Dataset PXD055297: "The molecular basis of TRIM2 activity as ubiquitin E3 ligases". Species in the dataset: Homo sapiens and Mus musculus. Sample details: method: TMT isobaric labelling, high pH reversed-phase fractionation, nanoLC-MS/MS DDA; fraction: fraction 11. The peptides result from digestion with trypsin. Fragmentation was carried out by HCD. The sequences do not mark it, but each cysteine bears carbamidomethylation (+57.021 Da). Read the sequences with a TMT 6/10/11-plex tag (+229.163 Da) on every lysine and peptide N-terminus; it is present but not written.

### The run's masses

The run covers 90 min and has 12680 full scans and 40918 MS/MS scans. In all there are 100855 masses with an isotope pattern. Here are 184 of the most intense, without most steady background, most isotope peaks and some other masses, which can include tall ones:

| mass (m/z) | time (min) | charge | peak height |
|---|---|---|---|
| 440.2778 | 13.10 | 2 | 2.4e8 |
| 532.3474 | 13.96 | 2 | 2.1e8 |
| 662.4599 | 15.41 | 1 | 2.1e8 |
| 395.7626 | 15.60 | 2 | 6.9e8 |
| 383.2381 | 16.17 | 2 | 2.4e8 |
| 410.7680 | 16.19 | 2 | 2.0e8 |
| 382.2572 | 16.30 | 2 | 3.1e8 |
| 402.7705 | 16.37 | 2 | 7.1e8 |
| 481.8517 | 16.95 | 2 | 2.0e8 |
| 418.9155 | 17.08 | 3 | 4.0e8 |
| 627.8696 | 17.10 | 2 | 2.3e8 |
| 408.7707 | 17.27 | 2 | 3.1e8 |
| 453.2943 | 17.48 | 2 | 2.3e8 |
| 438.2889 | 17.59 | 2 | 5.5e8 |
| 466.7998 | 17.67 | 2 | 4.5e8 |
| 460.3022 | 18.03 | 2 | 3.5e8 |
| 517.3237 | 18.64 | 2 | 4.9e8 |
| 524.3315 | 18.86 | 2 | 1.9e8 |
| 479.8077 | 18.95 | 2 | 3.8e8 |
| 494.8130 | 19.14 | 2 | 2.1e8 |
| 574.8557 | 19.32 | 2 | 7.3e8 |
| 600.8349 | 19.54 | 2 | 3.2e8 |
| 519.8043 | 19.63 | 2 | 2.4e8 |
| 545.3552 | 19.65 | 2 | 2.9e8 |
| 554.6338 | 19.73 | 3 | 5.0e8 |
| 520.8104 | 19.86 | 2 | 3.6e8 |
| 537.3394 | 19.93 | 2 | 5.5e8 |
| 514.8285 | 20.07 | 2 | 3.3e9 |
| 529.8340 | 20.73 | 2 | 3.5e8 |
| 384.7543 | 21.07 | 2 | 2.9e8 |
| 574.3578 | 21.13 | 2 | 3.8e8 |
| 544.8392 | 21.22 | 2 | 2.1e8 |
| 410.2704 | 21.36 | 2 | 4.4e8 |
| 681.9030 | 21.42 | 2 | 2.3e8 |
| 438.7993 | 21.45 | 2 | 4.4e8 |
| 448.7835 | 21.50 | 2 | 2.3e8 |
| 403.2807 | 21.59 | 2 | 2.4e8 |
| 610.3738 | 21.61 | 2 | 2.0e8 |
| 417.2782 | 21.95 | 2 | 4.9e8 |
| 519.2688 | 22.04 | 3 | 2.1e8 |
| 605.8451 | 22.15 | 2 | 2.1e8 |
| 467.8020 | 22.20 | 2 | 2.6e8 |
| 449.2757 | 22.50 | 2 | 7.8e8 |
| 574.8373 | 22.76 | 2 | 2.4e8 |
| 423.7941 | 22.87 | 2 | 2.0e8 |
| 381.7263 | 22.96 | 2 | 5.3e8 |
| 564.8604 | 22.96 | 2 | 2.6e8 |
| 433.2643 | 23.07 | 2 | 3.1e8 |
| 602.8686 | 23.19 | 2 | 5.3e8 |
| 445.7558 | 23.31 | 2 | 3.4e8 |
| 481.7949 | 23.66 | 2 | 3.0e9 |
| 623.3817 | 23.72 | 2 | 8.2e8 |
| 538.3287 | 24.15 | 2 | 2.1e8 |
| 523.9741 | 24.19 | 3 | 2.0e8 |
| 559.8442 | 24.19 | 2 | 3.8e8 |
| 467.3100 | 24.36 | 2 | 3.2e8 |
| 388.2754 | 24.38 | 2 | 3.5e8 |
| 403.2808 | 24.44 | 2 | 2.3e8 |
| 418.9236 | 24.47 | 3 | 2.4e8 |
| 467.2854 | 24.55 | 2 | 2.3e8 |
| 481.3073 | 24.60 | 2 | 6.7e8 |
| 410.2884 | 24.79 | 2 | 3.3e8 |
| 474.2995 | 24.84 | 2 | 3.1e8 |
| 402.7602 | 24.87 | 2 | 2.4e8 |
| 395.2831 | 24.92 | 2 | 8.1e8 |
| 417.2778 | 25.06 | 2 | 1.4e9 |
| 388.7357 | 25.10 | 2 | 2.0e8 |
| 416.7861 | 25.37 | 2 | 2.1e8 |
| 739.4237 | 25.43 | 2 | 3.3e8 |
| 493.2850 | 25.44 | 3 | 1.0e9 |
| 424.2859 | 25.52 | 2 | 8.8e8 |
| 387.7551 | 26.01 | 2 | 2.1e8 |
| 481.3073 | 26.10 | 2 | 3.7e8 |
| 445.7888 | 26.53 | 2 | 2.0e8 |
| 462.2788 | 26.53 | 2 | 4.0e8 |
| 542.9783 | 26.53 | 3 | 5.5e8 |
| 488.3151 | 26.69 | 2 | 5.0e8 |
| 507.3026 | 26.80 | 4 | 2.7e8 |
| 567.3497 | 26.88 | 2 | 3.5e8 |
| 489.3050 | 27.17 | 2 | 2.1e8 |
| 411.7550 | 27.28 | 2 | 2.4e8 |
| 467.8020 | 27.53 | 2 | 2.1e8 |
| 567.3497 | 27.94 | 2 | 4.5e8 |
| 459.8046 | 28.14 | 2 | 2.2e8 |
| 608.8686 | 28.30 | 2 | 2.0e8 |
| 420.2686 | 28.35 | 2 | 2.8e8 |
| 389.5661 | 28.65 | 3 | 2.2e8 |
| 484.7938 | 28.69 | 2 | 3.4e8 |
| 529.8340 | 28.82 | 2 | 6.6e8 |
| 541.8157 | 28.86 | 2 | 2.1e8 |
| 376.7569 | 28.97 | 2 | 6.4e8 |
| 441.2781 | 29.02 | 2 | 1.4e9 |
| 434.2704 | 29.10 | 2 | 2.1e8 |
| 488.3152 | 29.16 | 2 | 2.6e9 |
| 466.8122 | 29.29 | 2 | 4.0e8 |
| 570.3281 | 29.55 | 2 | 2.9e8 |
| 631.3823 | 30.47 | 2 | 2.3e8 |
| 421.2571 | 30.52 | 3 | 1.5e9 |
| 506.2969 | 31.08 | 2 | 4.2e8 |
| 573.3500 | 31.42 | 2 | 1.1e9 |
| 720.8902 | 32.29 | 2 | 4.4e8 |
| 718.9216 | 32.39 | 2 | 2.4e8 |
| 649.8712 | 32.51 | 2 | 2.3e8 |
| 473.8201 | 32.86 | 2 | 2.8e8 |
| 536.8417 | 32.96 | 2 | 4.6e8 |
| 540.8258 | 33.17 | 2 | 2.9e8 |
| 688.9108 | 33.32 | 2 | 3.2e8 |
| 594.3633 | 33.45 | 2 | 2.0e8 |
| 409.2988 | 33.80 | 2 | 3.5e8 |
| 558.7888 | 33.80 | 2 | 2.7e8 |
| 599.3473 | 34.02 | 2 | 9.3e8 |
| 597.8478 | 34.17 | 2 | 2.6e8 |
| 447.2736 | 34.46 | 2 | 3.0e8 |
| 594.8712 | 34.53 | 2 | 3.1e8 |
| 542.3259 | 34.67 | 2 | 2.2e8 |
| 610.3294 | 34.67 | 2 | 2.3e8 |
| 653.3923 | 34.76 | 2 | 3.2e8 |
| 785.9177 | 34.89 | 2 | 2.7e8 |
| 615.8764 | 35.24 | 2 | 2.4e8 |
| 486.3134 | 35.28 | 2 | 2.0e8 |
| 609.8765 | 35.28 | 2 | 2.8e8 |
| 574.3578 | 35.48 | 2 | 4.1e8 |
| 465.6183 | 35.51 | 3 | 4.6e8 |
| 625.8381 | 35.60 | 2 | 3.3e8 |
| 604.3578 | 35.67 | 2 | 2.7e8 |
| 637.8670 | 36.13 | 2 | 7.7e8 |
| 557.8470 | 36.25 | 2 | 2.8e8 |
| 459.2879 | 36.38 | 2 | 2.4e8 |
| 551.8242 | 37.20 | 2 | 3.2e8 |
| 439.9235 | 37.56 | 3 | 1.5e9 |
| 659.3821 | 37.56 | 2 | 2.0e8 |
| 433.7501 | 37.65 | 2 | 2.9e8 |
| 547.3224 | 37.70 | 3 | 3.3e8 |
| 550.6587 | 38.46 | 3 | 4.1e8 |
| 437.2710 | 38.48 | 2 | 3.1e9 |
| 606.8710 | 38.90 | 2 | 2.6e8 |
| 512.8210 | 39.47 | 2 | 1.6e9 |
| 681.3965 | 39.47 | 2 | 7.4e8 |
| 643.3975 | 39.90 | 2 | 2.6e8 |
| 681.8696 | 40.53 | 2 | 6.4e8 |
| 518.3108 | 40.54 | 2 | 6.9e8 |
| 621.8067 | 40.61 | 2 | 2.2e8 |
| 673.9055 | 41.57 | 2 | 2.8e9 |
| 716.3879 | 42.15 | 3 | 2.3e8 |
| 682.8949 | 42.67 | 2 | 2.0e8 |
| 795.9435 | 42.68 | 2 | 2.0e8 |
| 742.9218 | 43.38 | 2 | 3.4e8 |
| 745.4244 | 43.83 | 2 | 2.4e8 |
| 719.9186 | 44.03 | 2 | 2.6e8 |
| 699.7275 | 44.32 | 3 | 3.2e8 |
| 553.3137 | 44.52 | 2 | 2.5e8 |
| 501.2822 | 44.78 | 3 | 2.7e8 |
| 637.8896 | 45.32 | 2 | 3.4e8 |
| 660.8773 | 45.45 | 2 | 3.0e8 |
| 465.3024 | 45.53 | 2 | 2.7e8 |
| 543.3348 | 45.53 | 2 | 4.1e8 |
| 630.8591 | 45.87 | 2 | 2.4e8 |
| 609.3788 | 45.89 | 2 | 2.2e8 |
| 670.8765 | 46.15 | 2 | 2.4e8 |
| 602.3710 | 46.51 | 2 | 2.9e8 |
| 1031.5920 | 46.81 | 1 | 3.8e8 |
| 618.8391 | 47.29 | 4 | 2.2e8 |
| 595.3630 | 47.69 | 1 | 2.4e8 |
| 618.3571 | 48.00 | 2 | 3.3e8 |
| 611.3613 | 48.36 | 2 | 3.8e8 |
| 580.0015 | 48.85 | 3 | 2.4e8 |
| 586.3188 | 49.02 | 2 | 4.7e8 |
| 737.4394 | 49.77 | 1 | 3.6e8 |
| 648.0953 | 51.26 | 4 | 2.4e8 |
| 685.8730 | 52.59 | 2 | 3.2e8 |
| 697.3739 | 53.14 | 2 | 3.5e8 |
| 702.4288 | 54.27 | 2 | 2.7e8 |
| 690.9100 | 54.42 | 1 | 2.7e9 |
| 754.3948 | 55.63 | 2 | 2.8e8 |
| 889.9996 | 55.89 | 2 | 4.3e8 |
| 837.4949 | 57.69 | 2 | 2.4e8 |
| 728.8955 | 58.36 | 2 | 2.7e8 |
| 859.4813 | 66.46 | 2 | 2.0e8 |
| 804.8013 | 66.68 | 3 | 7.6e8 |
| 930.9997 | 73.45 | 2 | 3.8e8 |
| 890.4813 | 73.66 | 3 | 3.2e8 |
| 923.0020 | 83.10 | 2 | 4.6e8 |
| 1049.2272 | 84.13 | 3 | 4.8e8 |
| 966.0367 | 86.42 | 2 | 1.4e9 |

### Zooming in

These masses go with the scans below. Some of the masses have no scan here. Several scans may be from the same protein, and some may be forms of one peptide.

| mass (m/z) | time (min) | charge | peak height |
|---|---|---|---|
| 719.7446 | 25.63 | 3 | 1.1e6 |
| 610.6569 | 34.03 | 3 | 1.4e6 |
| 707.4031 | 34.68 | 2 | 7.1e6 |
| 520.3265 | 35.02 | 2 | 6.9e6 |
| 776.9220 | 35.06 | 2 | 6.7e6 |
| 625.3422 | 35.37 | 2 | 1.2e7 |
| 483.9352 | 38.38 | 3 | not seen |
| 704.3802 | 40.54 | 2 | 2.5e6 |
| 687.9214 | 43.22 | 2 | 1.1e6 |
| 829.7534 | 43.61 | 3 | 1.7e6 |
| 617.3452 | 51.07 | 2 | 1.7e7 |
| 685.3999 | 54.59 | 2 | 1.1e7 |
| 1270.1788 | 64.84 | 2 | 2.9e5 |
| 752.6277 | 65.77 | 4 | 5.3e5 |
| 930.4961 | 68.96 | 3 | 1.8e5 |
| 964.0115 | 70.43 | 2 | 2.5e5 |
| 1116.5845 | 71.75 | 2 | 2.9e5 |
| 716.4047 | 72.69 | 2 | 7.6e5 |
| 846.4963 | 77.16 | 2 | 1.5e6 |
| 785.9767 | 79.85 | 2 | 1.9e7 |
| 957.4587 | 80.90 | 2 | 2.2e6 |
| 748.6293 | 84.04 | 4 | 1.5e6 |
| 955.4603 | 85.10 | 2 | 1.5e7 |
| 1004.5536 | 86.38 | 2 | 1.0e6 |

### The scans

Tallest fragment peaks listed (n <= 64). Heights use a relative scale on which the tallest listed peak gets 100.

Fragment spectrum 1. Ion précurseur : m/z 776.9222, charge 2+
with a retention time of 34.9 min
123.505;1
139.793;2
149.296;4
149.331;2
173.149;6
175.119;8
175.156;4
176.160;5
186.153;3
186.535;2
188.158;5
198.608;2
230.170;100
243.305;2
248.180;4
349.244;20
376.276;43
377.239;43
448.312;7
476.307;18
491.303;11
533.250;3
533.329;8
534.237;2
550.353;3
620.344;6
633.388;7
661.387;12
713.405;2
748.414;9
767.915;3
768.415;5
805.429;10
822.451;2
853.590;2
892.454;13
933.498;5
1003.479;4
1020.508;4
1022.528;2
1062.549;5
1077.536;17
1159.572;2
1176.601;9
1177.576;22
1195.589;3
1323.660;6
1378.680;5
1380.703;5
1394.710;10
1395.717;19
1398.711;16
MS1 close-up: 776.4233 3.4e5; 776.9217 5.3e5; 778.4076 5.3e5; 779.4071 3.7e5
Suggested sequence: FVGQSGQEDK - 0.99
Fragment annotation: cleaved tag = 230.170, b1 = 377.239, y1 = 376.276, b9 = 1177.576, a1 = 349.244, b2 = 476.307, y8 = 1077.536, y6 = 892.454, b4 = 661.387, y2 = 491.303, y9 = 1176.601, b5 = 748.414, b3 = 533.329, a4 = 633.388, a2 = 448.312, y3 = 620.344, precursor-NH3^2 = 768.415, b7 = 933.498, b8 = 1062.549, y7-NH3 = 1003.479, y7 = 1020.508, precursor-H2O^2 = 767.915

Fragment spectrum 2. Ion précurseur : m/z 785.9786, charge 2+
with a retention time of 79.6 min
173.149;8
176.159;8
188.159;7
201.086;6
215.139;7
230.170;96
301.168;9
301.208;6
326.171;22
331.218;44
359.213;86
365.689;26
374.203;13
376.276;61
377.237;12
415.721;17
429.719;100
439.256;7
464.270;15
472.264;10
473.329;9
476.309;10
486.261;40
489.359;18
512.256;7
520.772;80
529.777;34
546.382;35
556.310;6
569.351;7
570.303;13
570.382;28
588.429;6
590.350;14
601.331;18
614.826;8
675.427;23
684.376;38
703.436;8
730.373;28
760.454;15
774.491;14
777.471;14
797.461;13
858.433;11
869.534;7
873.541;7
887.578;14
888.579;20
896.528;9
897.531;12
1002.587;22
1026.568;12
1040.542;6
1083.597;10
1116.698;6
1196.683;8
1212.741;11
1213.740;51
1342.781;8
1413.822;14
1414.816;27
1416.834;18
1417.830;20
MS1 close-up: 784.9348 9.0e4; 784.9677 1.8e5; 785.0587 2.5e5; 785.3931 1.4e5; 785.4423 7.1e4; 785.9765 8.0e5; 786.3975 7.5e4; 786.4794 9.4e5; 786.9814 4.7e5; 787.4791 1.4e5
Suggested sequence: EPIDIVEGIK - 0.99
Fragment annotation: cleaved tag = 230.170, b1 = 359.213, y1 = 376.276, a1 = 331.218, b4 = 684.376, y3 = 546.382, y4 = 675.427, PID internal = 326.171, y2 = 489.359, y5 = 774.491, precursor-NH3^2 = 777.471, y6 = 887.578, b5 = 797.461, y9 = 1212.741, b6 = 896.528, PIDI internal = 439.256, b3 = 569.351

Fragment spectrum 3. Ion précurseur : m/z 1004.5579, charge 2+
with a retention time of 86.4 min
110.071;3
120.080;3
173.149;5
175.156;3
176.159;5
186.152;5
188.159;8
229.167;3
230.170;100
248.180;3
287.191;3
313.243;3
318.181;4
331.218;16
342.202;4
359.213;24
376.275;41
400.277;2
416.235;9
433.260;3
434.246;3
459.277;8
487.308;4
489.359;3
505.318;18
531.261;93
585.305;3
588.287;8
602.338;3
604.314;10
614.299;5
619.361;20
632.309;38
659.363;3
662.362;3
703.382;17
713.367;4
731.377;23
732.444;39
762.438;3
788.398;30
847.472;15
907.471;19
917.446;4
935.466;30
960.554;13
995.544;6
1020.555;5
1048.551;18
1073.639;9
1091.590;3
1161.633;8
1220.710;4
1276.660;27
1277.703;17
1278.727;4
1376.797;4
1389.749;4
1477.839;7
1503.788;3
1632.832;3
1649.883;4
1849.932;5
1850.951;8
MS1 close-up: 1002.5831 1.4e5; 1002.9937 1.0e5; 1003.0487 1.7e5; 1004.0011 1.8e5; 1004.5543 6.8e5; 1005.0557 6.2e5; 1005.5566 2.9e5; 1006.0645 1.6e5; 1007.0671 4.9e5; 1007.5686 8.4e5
Suggested sequence: EGDTVGFLLDLNEK - 0.99
Fragment annotation: cleaved tag = 230.170, b3 = 531.261, y1 = 376.275, y4 = 732.444, b4 = 632.309, b7 = 935.466, b6 = 788.398, b10 = 1276.660, b1 = 359.213, b5 = 731.377, y3 = 619.361, a7 = 907.471, b8 = 1048.551, y2 = 505.318, a5 = 703.382, a1 = 331.218, y5 = 847.472, y6 = 960.554, a4 = 604.314, y7 = 1073.639, b2 = 416.235, b9 = 1161.633, y11 = 1477.839, precursor-H2O^2 = 995.544, a8 = 1020.555, b4-H2O = 614.299, LLD internal = 342.202, GFL internal = 318.181, b5-H2O = 713.367, y2-H2O = 487.308, y8 = 1220.710, y10 = 1376.797, y13 = 1649.883, b11 = 1389.749, y3-NH3 = 602.338, b12 = 1503.788, F immonium = 120.080, b13 = 1632.832

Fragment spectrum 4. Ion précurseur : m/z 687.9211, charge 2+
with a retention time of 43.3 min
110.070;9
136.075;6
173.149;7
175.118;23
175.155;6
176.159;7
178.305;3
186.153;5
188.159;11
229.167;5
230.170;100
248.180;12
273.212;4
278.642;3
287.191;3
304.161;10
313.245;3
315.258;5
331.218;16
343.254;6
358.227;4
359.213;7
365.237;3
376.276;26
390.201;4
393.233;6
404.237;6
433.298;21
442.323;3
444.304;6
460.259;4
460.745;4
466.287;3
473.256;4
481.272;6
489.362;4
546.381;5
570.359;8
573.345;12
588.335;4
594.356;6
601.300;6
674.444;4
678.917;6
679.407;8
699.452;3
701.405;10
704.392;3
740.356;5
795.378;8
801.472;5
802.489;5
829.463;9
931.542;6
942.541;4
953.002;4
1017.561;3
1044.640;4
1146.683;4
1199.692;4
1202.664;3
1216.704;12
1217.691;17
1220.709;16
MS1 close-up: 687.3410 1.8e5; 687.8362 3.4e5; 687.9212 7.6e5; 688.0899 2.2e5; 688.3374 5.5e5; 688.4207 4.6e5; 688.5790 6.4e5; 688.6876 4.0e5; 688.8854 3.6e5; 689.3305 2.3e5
Suggested sequence: TIEQQIGK - 0.99
Fragment annotation: cleaved tag = 230.170, y1 = 376.276, y2 = 433.298, b1 = 331.218, b3 = 573.345, b4 = 701.405, b5 = 829.463, precursor-NH3^2 = 679.407, precursor-H2O^2 = 678.917, y6 = 931.542, b2 = 444.304, a5 = 801.472, y3 = 546.381, y4 = 674.444, b6 = 942.541

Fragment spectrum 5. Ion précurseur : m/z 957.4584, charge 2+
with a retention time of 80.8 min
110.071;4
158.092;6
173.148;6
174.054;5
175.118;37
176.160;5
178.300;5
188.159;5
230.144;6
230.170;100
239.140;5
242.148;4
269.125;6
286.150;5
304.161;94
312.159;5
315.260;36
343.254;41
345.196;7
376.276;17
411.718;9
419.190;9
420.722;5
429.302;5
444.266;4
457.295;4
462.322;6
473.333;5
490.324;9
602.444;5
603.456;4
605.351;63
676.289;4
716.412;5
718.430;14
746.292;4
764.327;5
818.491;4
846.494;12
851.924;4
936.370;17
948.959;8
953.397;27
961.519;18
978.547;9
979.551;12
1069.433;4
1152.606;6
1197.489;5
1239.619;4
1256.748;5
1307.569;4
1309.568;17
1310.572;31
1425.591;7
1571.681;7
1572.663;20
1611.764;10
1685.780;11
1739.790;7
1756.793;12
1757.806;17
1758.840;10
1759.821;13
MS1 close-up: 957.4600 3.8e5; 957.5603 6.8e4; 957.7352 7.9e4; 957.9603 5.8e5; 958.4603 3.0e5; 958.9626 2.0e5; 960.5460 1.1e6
Suggested sequence: IFDLQDW(+3.99)SQEDER - 0.90
Fragment annotation: cleaved tag = 230.170, y2 = 304.161, b3 = 605.351, b1 = 343.254, y1 = 175.118, a1 = 315.260, y7 = 953.397, b6 = 961.519, y10 = 1309.568, y7-NH3 = 936.370, b4 = 718.430, b5 = 846.494, b2 = 490.324, y3 = 419.190, b12 = 1739.790, y1-NH3 = 158.092, a2 = 462.322, y2-H2O = 286.150, y5 = 676.289, y6-NH3 = 746.292

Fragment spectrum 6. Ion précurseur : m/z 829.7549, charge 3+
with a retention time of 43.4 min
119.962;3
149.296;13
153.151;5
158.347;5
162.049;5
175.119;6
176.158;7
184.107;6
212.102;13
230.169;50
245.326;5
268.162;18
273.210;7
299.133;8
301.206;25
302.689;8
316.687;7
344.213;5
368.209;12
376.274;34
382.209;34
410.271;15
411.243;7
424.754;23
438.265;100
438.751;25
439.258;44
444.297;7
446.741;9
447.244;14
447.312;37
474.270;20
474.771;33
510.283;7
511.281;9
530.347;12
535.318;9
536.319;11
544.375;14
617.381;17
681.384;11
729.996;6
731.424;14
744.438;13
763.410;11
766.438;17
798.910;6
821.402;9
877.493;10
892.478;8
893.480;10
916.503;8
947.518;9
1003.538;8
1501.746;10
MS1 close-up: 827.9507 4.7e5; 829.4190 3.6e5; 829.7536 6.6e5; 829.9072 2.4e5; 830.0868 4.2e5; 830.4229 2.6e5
Suggested sequence: no reliable match

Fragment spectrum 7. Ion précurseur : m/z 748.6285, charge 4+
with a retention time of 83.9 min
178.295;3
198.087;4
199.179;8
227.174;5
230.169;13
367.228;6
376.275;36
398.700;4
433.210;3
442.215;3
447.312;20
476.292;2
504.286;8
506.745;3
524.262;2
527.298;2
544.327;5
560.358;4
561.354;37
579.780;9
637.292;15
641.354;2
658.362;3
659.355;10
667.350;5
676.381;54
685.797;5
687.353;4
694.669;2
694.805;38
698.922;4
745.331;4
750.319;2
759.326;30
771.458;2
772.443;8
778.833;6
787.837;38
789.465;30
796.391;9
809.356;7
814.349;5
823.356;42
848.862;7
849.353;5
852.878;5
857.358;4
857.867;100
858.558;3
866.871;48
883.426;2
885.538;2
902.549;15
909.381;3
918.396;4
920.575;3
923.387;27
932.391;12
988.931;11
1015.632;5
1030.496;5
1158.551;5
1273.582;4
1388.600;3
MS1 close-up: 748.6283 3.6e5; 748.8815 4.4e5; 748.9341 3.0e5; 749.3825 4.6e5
Suggested sequence: HHYESFQDDEGASMLILLDNAK - 0.99
Fragment annotation: b13-H2O^2 = 857.867, y4 = 676.381, b13^2 = 866.871, b12^2 = 823.356, b11^2 = 787.837, b9^2 = 694.805, y3 = 561.354, y1 = 376.275, b10^2 = 759.326, y5 = 789.465, b14-H2O^2 = 923.387, y2 = 447.312, y6 = 902.549, b8^2 = 637.292, cleaved tag = 230.169, b14^2 = 932.391, b15^2 = 988.931, y4-NH3 = 659.355, b7^2 = 579.780, b4 = 796.391, LI-CO internal = 199.179, b2 = 504.286, y5-NH3 = 772.443, b1 = 367.228, b11-H2O^2 = 778.833, b3 = 667.350, y7 = 1015.632, b6 = 1030.496, b7 = 1158.551, b9-H2O^2 = 685.797, y3-NH3 = 544.327, LI internal = 227.174, b12-H2O^2 = 814.349, b4^2 = 398.700, b8 = 1273.582, b5^2 = 442.215, b9 = 1388.600, b5-H2O^2 = 433.210, b6-H2O^2 = 506.745, b5 = 883.426, y5-H2O = 771.458, a2 = 476.292, b10-H2O^2 = 750.319

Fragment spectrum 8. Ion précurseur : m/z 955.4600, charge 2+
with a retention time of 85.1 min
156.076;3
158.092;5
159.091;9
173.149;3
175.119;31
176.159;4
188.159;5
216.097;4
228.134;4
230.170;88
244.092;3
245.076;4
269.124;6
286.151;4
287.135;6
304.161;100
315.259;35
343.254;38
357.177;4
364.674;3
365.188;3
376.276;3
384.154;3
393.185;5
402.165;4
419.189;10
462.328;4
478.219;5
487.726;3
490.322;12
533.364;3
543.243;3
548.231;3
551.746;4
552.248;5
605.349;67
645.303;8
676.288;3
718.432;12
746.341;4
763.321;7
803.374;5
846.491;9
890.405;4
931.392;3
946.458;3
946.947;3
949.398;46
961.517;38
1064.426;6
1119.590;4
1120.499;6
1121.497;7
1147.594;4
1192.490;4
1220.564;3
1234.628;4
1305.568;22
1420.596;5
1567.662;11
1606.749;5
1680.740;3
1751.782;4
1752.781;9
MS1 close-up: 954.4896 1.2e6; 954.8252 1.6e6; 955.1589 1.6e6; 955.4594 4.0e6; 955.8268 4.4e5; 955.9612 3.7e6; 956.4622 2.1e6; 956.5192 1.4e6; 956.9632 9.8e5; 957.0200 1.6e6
Compared with scan 5, this peptide measures about 4.00 Da lighter. The peaks in common include scan 5's b3, b4, b5, b6, y1, y2, y3 and y5. Moved by the same mass: that scan's y7 to 949.398, y10 to 1305.568.
Suggested sequence: IFDLQDWSQEDER - 0.99
Fragment annotation: y2 = 304.161, cleaved tag = 230.170, b3 = 605.349, y7 = 949.398, b6 = 961.517, b1 = 343.254, a1 = 315.259, y1 = 175.119, y10 = 1305.568, b2 = 490.322, b4 = 718.432, y12 = 1567.662, y3 = 419.189, b5 = 846.491, W immonium = 159.091, y6 = 763.321, y8 = 1064.426, y2-NH3 = 287.135, y11 = 1420.596, y1-NH3 = 158.092, b11 = 1606.749, y9 = 1192.490, y2-H2O = 286.151, b7 = 1147.594, y3-NH3 = 402.165, DLQ internal = 357.177, a2 = 462.328, SQ internal = 216.097, b8 = 1234.628, ED internal = 245.076, y5 = 676.288, precursor-H2O^2 = 946.458, precursor-NH3^2 = 946.947, y7-H2O = 931.392, y4 = 548.231, QD internal = 244.092

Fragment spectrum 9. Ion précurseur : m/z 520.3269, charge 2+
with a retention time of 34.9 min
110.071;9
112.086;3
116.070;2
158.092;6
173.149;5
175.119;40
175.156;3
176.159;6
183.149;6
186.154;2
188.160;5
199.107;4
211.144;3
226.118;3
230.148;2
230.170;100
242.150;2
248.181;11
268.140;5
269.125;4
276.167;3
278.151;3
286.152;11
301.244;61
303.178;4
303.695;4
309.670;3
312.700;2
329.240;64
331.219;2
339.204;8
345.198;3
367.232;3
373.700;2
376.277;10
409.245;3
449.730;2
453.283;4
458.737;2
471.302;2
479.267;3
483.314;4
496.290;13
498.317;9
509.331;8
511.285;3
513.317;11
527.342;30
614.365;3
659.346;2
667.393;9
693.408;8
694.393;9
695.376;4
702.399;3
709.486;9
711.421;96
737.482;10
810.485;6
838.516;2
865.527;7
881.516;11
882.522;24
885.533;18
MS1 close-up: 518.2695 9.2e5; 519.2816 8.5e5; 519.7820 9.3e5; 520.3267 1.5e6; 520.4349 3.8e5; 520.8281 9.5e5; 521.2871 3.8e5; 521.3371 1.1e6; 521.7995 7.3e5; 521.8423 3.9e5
Suggested sequence: VPTPIQR - 0.95
Fragment annotation: cleaved tag = 230.170, y6 = 711.421, b1 = 329.240, a1 = 301.244, y1 = 175.119, b3 = 527.342, y4-NH3 = 496.290, y4 = 513.317, y2-NH3 = 286.152, b5 = 737.482, y6-NH3 = 694.393, a5 = 709.486, b3-H2O = 509.331, y6-H2O = 693.408, PIQ internal = 339.204, b6 = 865.527, PI-CO internal = 183.149, y1-NH3 = 158.092, PT internal = 199.107, y2 = 303.178, PI internal = 211.144, PTPI internal = 409.245, y5 = 614.365, R-NH3 immonium = 112.086, IQ internal = 242.150

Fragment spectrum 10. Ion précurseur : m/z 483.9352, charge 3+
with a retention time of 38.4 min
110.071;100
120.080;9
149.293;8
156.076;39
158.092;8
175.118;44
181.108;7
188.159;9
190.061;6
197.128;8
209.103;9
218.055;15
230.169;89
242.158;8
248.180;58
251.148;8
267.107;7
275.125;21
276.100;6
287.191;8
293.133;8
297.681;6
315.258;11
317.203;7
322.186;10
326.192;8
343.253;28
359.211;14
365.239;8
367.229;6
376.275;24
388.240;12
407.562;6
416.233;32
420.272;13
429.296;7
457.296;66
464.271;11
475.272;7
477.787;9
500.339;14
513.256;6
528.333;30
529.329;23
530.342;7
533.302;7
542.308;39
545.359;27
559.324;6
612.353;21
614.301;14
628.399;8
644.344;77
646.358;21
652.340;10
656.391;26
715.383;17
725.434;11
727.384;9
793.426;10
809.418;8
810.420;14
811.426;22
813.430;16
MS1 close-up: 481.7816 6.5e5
Suggested sequence: not identified

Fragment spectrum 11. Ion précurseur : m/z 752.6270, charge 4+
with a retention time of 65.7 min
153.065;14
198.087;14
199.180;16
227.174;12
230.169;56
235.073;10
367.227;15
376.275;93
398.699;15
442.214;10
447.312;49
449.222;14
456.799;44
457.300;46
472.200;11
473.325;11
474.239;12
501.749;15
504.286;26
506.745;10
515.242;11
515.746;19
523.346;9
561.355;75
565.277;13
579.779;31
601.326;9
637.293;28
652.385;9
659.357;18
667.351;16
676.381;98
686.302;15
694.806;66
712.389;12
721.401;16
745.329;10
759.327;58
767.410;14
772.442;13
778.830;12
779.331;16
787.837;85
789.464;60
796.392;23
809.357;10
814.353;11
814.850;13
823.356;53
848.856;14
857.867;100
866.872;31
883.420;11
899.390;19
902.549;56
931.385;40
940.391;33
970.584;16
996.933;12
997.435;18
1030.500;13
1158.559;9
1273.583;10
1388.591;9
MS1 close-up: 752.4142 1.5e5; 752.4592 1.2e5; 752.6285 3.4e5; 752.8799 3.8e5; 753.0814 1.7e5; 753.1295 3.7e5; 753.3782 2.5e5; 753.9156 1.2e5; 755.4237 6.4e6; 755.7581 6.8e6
Compared with scan 7, the neutral mass is about 15.99 Da heavier. Shared peaks include that scan's b12^2, b13^2, y1, y2, y3, y4, y5 and y6. Moved by the same mass, divided by the ion's charge: that scan's b14^2 to 940.391, b15^2 to 996.933.
Suggested sequence: HHYESFQDDEGASM(+15.99)LILLDNAK - 0.99
Fragment annotation: b13-H2O^2 = 857.867, y4 = 676.381, y1 = 376.275, b11^2 = 787.837, y3 = 561.355, b9^2 = 694.806, y5 = 789.464, b10^2 = 759.327, y6 = 902.549, cleaved tag = 230.169, b12^2 = 823.356, y2 = 447.312, b14-H2O^2 = 931.385, b14^2 = 940.391, b7^2 = 579.779, b13^2 = 866.872, b8^2 = 637.293, b2 = 504.286, b4 = 796.392, b6^2 = 515.746, b15^2 M+1 = 997.435, y4-NH3 = 659.357, b3 = 667.351, LI-CO internal = 199.180, b11-NH3^2 = 779.331, b4^2 = 398.699, b1 = 367.227, b6 = 1030.500, y5-NH3 = 772.442, b12-NH3^2 = 814.850, LI internal = 227.174, b11-H2O^2 = 778.830, b15^2 = 996.933, b5 = 883.420, b12-H2O^2 = 814.353, b5^2 = 442.214, SM(+15.99) internal = 235.073, b6-H2O^2 = 506.745, b8 = 1273.583, b7 = 1158.559

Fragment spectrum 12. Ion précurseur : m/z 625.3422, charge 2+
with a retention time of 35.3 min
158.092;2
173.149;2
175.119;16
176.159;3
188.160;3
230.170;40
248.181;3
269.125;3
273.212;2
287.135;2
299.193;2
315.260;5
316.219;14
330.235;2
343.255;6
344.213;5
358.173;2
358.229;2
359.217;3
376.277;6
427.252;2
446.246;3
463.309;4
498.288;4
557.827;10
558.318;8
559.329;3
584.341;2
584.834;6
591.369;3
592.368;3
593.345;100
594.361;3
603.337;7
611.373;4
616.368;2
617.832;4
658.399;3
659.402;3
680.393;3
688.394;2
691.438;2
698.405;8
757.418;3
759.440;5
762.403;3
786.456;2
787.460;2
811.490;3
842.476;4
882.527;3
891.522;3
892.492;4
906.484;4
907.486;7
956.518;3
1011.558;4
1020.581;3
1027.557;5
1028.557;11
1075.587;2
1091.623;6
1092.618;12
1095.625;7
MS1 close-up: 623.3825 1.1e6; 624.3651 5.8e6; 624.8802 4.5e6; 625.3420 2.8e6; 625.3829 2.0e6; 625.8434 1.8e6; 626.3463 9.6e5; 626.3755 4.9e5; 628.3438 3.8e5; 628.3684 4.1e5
Suggested sequence: NM(+15.99)ALSIAER - 0.90
Fragment annotation: precursor-CH4SO^2 = 593.345, cleaved tag = 230.170, y1 = 175.119, a1 = 316.219, b5-CH4SO = 698.405, b1 = 344.213, y7 = 759.440, y8-CH4SO = 842.476, b4-CH4SO = 611.373, y8 = 906.484, b3-CH4SO = 498.288, b7-CH4SO = 882.527, b6-CH4SO = 811.490, b5 = 762.403, y1-NH3 = 158.092, b2-CH4SO = 427.252, y2-NH3 = 287.135, y3-NH3 = 358.173, b8 = 1075.587, y6 = 688.394

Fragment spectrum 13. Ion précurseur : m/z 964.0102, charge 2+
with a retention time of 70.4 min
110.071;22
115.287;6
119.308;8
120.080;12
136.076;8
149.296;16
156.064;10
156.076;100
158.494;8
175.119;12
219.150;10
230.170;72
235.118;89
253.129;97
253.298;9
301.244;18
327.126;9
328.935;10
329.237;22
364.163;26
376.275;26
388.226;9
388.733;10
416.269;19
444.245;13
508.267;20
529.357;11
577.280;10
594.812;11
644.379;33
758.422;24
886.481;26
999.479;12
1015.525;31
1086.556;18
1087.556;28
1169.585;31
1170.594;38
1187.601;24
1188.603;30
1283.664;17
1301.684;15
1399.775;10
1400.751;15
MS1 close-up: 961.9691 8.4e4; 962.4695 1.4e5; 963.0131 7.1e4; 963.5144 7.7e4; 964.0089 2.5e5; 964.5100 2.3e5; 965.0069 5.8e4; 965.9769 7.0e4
Suggested sequence: VSLDNQEATIVFQPH - 0.99
Fragment annotation: y1 = 156.076, y2 = 253.129, y2-H2O = 235.118, cleaved tag = 230.170, y10 M+1 = 1170.594, b4 = 644.379, y10 = 1169.585, b7 = 1015.525, b9 M+1 = 1188.603, b6 = 886.481, y3-NH3 = 364.163, b9 = 1187.601, b5 = 758.422, H immonium = 110.071, b1 = 329.237, b2 = 416.269, a1 = 301.244, b8 = 1086.556, b10-NH3 = 1283.664, F immonium = 120.080, b3 = 529.357

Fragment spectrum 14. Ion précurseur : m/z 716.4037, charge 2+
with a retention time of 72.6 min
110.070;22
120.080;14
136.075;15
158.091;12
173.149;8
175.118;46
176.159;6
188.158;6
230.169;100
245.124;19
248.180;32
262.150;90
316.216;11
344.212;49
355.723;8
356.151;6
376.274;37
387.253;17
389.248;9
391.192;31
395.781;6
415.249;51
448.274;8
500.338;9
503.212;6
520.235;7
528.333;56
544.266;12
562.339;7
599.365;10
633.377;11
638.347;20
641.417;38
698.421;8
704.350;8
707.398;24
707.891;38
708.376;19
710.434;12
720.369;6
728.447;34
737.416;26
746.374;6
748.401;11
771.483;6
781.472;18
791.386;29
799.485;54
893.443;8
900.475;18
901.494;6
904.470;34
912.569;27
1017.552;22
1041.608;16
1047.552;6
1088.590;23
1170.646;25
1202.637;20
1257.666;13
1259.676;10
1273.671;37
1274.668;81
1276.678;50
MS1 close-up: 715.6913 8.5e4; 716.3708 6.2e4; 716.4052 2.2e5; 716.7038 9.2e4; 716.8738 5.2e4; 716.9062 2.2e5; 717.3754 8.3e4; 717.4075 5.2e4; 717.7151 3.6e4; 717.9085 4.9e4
Suggested sequence: NALLSAIEESR - 0.99
Fragment annotation: cleaved tag = 230.169, y2 = 262.150, b3 = 528.333, b6 = 799.485, b2 = 415.249, b1 = 344.212, y1 = 175.118, precursor-NH3^2 = 707.891, b4 = 641.417, b5 = 728.447, y8 = 904.470, y3 = 391.192, y7 = 791.386, b7 = 912.569, b9 = 1170.646, precursor-H2O^2 = 707.398, y10 = 1088.590, y9 = 1017.552, y2-NH3 = 245.124, b6-H2O = 781.472, a2 = 387.253, b8 = 1041.608, y1-NH3 = 158.091, b5-H2O = 710.434, a1 = 316.216, a3 = 500.338, y6 = 704.350, y4 = 520.235, y4-NH3 = 503.212

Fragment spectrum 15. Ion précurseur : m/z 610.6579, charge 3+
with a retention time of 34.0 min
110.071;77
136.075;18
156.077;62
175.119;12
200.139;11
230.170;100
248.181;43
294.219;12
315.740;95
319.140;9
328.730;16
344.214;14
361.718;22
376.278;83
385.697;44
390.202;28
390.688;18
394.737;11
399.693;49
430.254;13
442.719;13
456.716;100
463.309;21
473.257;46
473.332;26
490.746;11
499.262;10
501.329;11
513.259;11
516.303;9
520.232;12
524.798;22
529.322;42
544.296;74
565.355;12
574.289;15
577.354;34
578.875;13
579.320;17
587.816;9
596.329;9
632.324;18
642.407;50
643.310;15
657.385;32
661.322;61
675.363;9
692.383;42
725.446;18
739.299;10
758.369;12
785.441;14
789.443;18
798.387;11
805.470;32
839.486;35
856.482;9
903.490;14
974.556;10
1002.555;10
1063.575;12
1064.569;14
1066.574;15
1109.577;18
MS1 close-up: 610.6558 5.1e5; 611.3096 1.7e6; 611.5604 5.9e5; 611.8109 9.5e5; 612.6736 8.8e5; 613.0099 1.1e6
Suggested sequence: CPSSHNILDNSK - 0.99
Fragment annotation: cleaved tag = 230.170, b6^2 = 456.716, y1 = 376.278, H immonium = 110.071, b4 = 661.322, b5^2 = 399.693, y4 = 692.383, y3 = 577.354, y5 = 805.470, b1 = 390.202, y2 = 463.309, b5-H2O^2 = 390.688, b3 = 574.289, b4-H2O = 643.310, b7^2 = 513.259, b5 = 798.387, y4-NH3 = 675.363

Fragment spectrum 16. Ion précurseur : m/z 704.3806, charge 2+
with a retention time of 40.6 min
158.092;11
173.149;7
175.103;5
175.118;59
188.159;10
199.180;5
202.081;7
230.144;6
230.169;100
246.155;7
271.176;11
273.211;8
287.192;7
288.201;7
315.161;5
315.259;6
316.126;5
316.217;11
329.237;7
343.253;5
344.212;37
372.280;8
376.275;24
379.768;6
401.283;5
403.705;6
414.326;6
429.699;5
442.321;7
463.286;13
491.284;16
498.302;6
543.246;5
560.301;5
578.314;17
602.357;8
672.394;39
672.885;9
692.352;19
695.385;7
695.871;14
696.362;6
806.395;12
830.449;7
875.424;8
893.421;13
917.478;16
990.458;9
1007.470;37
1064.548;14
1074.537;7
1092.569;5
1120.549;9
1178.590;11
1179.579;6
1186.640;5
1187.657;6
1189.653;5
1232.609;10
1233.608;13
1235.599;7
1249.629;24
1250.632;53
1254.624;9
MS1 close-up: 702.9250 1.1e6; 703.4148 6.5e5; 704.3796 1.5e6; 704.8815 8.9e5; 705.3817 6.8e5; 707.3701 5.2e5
Suggested sequence: NFSNNSNLIR - 0.99
Fragment annotation: cleaved tag = 230.169, y1 = 175.118, b1 = 344.212, b7 = 1007.470, b4 = 692.352, b3 = 578.314, y8 = 917.478, b2 = 491.284, y9 = 1064.548, precursor-NH3^2 = 695.871, b6 = 893.421, a2 = 463.286, b5 = 806.395, y1-NH3 = 158.092, y2-NH3 = 271.176, a1 = 316.217, b7-NH3 = 990.458, b8 = 1120.549, b6-H2O = 875.424, y5 = 602.357, precursor-H2O^2 = 695.385, y7 = 830.449, y2 = 288.201, SN internal = 202.081, y4-NH3 = 498.302, b3-H2O = 560.301, y3 = 401.283, SNN internal = 316.126

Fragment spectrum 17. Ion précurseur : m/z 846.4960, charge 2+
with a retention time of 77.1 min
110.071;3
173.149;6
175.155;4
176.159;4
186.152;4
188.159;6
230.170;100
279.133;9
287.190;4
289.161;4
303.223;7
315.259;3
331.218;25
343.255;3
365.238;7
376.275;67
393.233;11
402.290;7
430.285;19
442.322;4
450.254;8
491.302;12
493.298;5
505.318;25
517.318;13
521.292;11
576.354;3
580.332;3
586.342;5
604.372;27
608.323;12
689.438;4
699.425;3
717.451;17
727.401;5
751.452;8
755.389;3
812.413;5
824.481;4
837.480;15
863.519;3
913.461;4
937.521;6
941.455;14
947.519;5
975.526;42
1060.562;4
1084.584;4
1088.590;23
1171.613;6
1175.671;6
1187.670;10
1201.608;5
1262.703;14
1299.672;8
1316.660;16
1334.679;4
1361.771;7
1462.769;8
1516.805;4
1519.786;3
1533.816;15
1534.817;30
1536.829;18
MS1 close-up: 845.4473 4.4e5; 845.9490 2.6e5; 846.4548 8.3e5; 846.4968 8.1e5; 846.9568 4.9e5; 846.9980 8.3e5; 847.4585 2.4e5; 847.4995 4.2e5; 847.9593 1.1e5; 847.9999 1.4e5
Suggested sequence: TVSSLEEIVEK - 0.99
Fragment annotation: cleaved tag = 230.170, y1 = 376.275, b7 = 975.526, y2 = 505.318, b1 = 331.218, b2 = 430.285, y9 = 1262.703, b3 = 517.318, b9 = 1187.670, y10 = 1361.771, a1 = 303.223, a2 = 402.290, y8 = 1175.671, b4-H2O = 586.342, a7 = 947.519, b5-H2O = 699.425
Further peaks fit a co-eluting peptide: YGASFGEFIDK/2 at m/z 846.45, with b2 = 450.254, y2 = 491.302, b3 = 521.292, b4 = 608.323, y4 = 751.452, b5 = 755.389, b6 = 812.413, y6 = 937.521, b7 = 941.455, y7 = 1084.584, y8 = 1171.613, b9 = 1201.608, y10 = 1299.672

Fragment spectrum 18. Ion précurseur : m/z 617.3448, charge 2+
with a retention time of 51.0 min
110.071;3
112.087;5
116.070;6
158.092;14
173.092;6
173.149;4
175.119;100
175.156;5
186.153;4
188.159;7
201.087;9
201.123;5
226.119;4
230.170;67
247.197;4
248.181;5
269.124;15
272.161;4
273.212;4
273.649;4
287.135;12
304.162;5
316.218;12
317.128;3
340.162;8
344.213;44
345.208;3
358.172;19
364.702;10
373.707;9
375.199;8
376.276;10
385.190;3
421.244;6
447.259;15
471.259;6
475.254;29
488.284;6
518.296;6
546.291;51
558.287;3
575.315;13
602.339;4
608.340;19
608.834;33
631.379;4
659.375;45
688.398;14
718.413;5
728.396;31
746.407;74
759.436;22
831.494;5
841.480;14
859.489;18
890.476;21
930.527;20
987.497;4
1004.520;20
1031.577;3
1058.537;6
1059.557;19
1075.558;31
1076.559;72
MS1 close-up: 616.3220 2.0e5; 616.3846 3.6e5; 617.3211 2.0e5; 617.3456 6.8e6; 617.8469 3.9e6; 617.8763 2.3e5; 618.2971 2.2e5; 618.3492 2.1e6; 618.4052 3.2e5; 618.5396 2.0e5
Relative to scan 12, the neutral mass is about 15.99 Da lighter. Recurring here: scan 12's b1, y1, y6 and y7. Shifted by that mass: scan 12's b5 to 746.407, y8 to 890.476.
Suggested sequence: NMALSIAER - 0.99
Fragment annotation: y1 = 175.119, b5 = 746.407, cleaved tag = 230.170, b3 = 546.291, b4 = 659.375, b1 = 344.213, precursor-NH3^2 = 608.834, b5-H2O = 728.396, b2 = 475.254, y7 = 759.436, y8 = 890.476, b7 = 930.527, y3-NH3 = 358.172, precursor-H2O^2 = 608.340, b6 = 859.489, a2 = 447.259, b6-H2O = 841.480, y1-NH3 = 158.092, y6 = 688.398, y5 = 575.315, y2-NH3 = 287.135, a1 = 316.218, AE internal = 201.087, y3 = 375.199, y4 = 488.284, y4-NH3 = 471.259, a3 = 518.296, AE-CO internal = 173.092, a6 = 831.494, y2 = 304.162, a5 = 718.413, R-NH3 immonium = 112.087, LS internal = 201.123, a4 = 631.379, ALS internal = 272.161, y5-NH3 = 558.287

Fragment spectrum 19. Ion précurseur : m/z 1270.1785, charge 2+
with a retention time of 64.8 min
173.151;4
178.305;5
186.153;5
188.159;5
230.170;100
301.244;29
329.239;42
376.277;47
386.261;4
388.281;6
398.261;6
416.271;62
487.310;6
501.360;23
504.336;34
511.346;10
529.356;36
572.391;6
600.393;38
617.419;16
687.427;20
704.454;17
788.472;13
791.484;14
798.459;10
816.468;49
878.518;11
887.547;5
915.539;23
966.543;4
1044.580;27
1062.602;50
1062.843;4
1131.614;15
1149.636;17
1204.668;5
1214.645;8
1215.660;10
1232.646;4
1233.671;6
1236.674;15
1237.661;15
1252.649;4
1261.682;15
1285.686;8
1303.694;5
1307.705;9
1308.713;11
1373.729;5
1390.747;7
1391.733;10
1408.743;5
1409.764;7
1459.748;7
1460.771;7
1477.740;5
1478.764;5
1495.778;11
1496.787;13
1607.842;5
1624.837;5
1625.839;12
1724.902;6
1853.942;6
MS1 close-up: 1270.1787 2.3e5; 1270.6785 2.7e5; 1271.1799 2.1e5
Suggested sequence: VSIASEVESTASSPSSSSLQK - 0.99
Fragment annotation: cleaved tag = 230.170, b2 = 416.271, y8 = 1062.602, b6 = 816.468, y1 = 376.277, b1 = 329.239, b4 = 600.393, b3 = 529.356, y2 = 504.336, a1 = 301.244, b8 = 1044.580, b7 = 915.539, a3 = 501.360, b5 = 687.427, y9 = 1149.636, y4 = 704.454, y3 = 617.419, y10 = 1236.674, b9 = 1131.614, y5 = 791.484, y13 M+1 = 1496.787, a6 = 788.472, y6 = 878.518, y11 M+1 = 1308.713, y13 = 1495.778, b6-H2O = 798.459, y12-NH3 = 1391.733, b3-H2O = 511.346, y11 = 1307.705, b11-H2O = 1285.686, b10-H2O = 1214.645, b13-H2O = 1459.748, b2-H2O = 398.261, a2 = 388.281, y2-NH3 = 487.310, a7 = 887.547, y14 = 1624.837, y13-NH3 = 1478.764, y12 = 1408.743, b11 = 1303.694

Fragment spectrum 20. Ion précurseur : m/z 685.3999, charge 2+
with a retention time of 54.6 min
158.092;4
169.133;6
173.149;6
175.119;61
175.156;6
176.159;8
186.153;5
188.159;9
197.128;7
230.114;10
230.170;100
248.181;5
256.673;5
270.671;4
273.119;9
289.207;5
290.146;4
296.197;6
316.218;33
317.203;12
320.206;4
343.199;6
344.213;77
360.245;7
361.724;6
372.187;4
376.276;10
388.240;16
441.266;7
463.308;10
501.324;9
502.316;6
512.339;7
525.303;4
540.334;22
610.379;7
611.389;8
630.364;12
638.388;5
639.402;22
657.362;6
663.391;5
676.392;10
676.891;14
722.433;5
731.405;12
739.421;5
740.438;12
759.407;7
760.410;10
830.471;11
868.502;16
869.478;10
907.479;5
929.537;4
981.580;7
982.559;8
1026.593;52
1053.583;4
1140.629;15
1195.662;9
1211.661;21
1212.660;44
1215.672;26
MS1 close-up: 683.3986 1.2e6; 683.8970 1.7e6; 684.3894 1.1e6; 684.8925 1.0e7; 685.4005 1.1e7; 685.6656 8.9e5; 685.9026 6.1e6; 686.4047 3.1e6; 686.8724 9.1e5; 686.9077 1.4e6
Suggested sequence: NPVVTQLVDR - 0.90
Fragment annotation: cleaved tag = 230.170, b1 = 344.213, y1 = 175.119, y9 = 1026.593, a1 = 316.218, b3 = 540.334, b4 = 639.402, b6 = 868.502, precursor-NH3^2 = 676.891, y6 = 731.405, y7 = 830.471, precursor-H2O^2 = 676.392, TQ internal = 230.114, y2-NH3 = 273.119, PV internal = 197.128, a3 = 512.339, b2 = 441.266, PVV internal = 296.197, TQL internal = 343.199, PV-CO internal = 169.133, PVVTQL internal = 638.388, b5-H2O = 722.433, y3-NH3 = 372.187, PVVTQ internal = 525.303, y8 = 929.537, y2 = 290.146, y1-NH3 = 158.092
Further peaks fit a co-eluting peptide: SALEEFSK/2 at m/z 684.89, with y1 = 376.276, b2 = 388.240, y2 = 463.308, b3 = 501.324, y3 = 610.379, b4 = 630.364, y4 = 739.421, b5 = 759.407

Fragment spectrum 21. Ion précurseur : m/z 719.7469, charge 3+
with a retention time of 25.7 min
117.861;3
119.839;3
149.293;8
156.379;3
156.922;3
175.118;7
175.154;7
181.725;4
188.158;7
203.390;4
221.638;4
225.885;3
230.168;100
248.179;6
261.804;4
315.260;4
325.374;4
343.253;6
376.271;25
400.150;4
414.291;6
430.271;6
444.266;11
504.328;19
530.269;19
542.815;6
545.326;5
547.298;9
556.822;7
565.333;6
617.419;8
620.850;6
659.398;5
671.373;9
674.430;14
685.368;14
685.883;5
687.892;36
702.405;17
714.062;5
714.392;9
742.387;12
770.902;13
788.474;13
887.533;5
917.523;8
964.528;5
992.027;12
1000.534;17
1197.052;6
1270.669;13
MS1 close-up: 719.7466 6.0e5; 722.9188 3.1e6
Suggested sequence: NGEKPQQENGIQK - 0.99
Fragment annotation: cleaved tag = 230.168, y1 = 376.271, b3 = 530.269, y2 = 504.328, b8^2 = 685.368, y4 = 674.430, y5 = 788.474, b10^2 = 770.902, y9 = 1270.669, b9^2 = 742.387, b4^2 = 444.266, precursor-NH3^3 M+1 = 714.392, y6 = 917.523, y3 = 617.419, b6^2 = 556.822, b7^2 = 620.850, precursor-NH3^3 = 714.062, b4 = 887.533

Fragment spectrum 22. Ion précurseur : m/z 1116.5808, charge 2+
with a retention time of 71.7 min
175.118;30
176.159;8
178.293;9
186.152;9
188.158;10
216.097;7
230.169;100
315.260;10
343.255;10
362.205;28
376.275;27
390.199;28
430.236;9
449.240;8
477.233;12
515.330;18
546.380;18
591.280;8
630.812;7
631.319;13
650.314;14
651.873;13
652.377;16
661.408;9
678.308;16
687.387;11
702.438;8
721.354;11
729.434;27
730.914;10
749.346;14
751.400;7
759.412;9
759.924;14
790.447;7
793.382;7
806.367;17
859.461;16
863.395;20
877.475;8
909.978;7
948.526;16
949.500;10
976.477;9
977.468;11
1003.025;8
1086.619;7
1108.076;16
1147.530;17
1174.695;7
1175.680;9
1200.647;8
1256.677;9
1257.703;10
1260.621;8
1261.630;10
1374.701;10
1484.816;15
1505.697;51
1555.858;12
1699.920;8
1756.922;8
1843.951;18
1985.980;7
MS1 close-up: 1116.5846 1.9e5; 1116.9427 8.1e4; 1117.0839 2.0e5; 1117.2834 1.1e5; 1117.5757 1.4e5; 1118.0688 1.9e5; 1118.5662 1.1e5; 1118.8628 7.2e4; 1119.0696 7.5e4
Suggested sequence: CSGGSAGGLGNLISQEQLVR - 0.99
Fragment annotation: cleaved tag = 230.169, y1 = 175.118, a1 = 362.205, b1 = 390.199, b8 = 863.395, y4 = 515.330, b7 = 806.367, b11 = 1147.530, precursor-NH3^2 = 1108.076, y7 = 859.461, b5 = 678.308, a5 = 650.314, b6 = 749.346, b2 = 477.233, a6 = 721.354, b12 M+1 = 1261.630, b9 = 976.477, y11 = 1256.677, b12 = 1260.621, b4 = 591.280, a2 = 449.240, GSA internal = 216.097

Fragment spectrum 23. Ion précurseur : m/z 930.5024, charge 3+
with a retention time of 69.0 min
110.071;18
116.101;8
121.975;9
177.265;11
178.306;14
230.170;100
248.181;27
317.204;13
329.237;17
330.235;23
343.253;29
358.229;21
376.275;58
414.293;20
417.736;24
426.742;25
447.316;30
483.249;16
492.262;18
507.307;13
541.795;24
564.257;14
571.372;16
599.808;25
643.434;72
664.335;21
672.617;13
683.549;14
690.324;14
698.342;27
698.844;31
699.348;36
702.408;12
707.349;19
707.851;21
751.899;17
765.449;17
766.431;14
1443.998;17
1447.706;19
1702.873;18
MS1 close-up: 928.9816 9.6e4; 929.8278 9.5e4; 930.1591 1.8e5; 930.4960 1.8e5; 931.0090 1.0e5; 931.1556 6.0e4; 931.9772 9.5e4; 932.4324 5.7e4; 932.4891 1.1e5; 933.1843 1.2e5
Suggested sequence: VIEGHSMVDESLITGEAM(+15.99)PVAK picked at isotope +2 - 0.85; else another sequence or form - 0.15
Fragment annotation: cleaved tag = 230.170, y4 = 643.434, y1 = 376.275, b11-H2O^2 M+2 = 699.348, b11-H2O^2 M+1 = 698.844, y2 = 447.316, b11-H2O^2 = 698.342, b6^2 = 426.742, b6-H2O^2 = 417.736, b8^2 = 541.795, b11^2 M+1 = 707.851, b11^2 = 707.349, b7^2 = 492.262, H immonium = 110.071, b1 = 329.237, b5 = 765.449, b7-H2O^2 = 483.249, b3 = 571.372

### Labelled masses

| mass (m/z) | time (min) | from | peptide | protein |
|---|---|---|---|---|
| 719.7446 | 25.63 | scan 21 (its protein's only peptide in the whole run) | NGEKPQQENGIQK | Osbpl2 (rests on one peptide) |
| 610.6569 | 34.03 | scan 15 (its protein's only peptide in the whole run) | CPSSHNILDNSK | Nt5c3b (rests on one peptide) |
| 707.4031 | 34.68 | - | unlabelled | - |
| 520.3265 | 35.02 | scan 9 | VPTPIQR | Ddx54 |
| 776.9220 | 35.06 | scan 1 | FVGQSGQEDK | Ddx54 |
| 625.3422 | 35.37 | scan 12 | NM(+15.99)ALSIAER | Nup93 |
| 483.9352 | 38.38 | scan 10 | unlabelled | - |
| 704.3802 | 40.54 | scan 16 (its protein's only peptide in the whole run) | NFSNNSNLIR | Znf263 (rests on one peptide) |
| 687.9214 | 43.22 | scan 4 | TIEQQIGK | Atp7a |
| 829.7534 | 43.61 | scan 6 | unlabelled | - |
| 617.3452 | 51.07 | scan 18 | NMALSIAER | Nup93 |
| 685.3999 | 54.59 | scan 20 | NPVVTQLVDR | Cpd |
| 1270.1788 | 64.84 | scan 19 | VSIASEVESTASSPSSSSLQK | Atp7a |
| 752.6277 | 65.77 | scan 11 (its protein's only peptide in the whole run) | HHYESFQDDEGASM(+15.99)LILLDNAK | Fam20b (rests on one peptide) |
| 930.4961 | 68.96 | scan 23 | VIEGHSMVDESLITGEAM(+15.99)PVAK picked at isotope +2 | Atp7a |
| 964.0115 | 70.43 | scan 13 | VSLDNQEATIVFQPH | Atp7a |
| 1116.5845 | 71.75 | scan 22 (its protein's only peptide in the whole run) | CSGGSAGGLGNLISQEQLVR | Gpam (rests on one peptide) |
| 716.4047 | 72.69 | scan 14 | NALLSAIEESR | Nup93 |
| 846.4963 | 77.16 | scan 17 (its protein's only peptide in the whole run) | TVSSLEEIVEK | Tmem192 (rests on one peptide) |
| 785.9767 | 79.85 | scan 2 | EPIDIVEGIK | Sucla2 |
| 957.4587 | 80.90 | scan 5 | IFDLQDW(+3.99)SQEDER | Sucla2 |
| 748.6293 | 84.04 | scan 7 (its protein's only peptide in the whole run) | HHYESFQDDEGASMLILLDNAK | Fam20b (rests on one peptide) |
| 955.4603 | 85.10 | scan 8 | IFDLQDWSQEDER | Sucla2 |
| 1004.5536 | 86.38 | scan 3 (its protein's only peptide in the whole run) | EGDTVGFLLDLNEK | Rspry1 (rests on one peptide) |

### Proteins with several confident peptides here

- Scans 1 and 9: 2 peptides of ATP-dependent RNA helicase DDX54 (Ddx54, Q8K4L0). These scans cover residues 117-123 and 731-740 of its 874 residues.
- Scans 2, 5 and 8: 2 peptides of Succinate--CoA ligase [ADP-forming] subunit beta, mitochondrial (Sucla2, Q9Z2I9). These scans cover residues 206-215 and 288-300 of its 463 residues.
- Scans 4, 13, 19 and 23: 4 peptides of Copper-transporting ATPase 1 (Atp7a, Q64430). These scans cover residues 25-32, 204-218, 345-365 and 853-874 of its 1491 residues.
- Scans 12, 14 and 18: 2 peptides of Nuclear pore complex protein Nup93 (Nup93, Q8BJ71). These scans cover residues 108-118 and 665-673 of its 819 residues.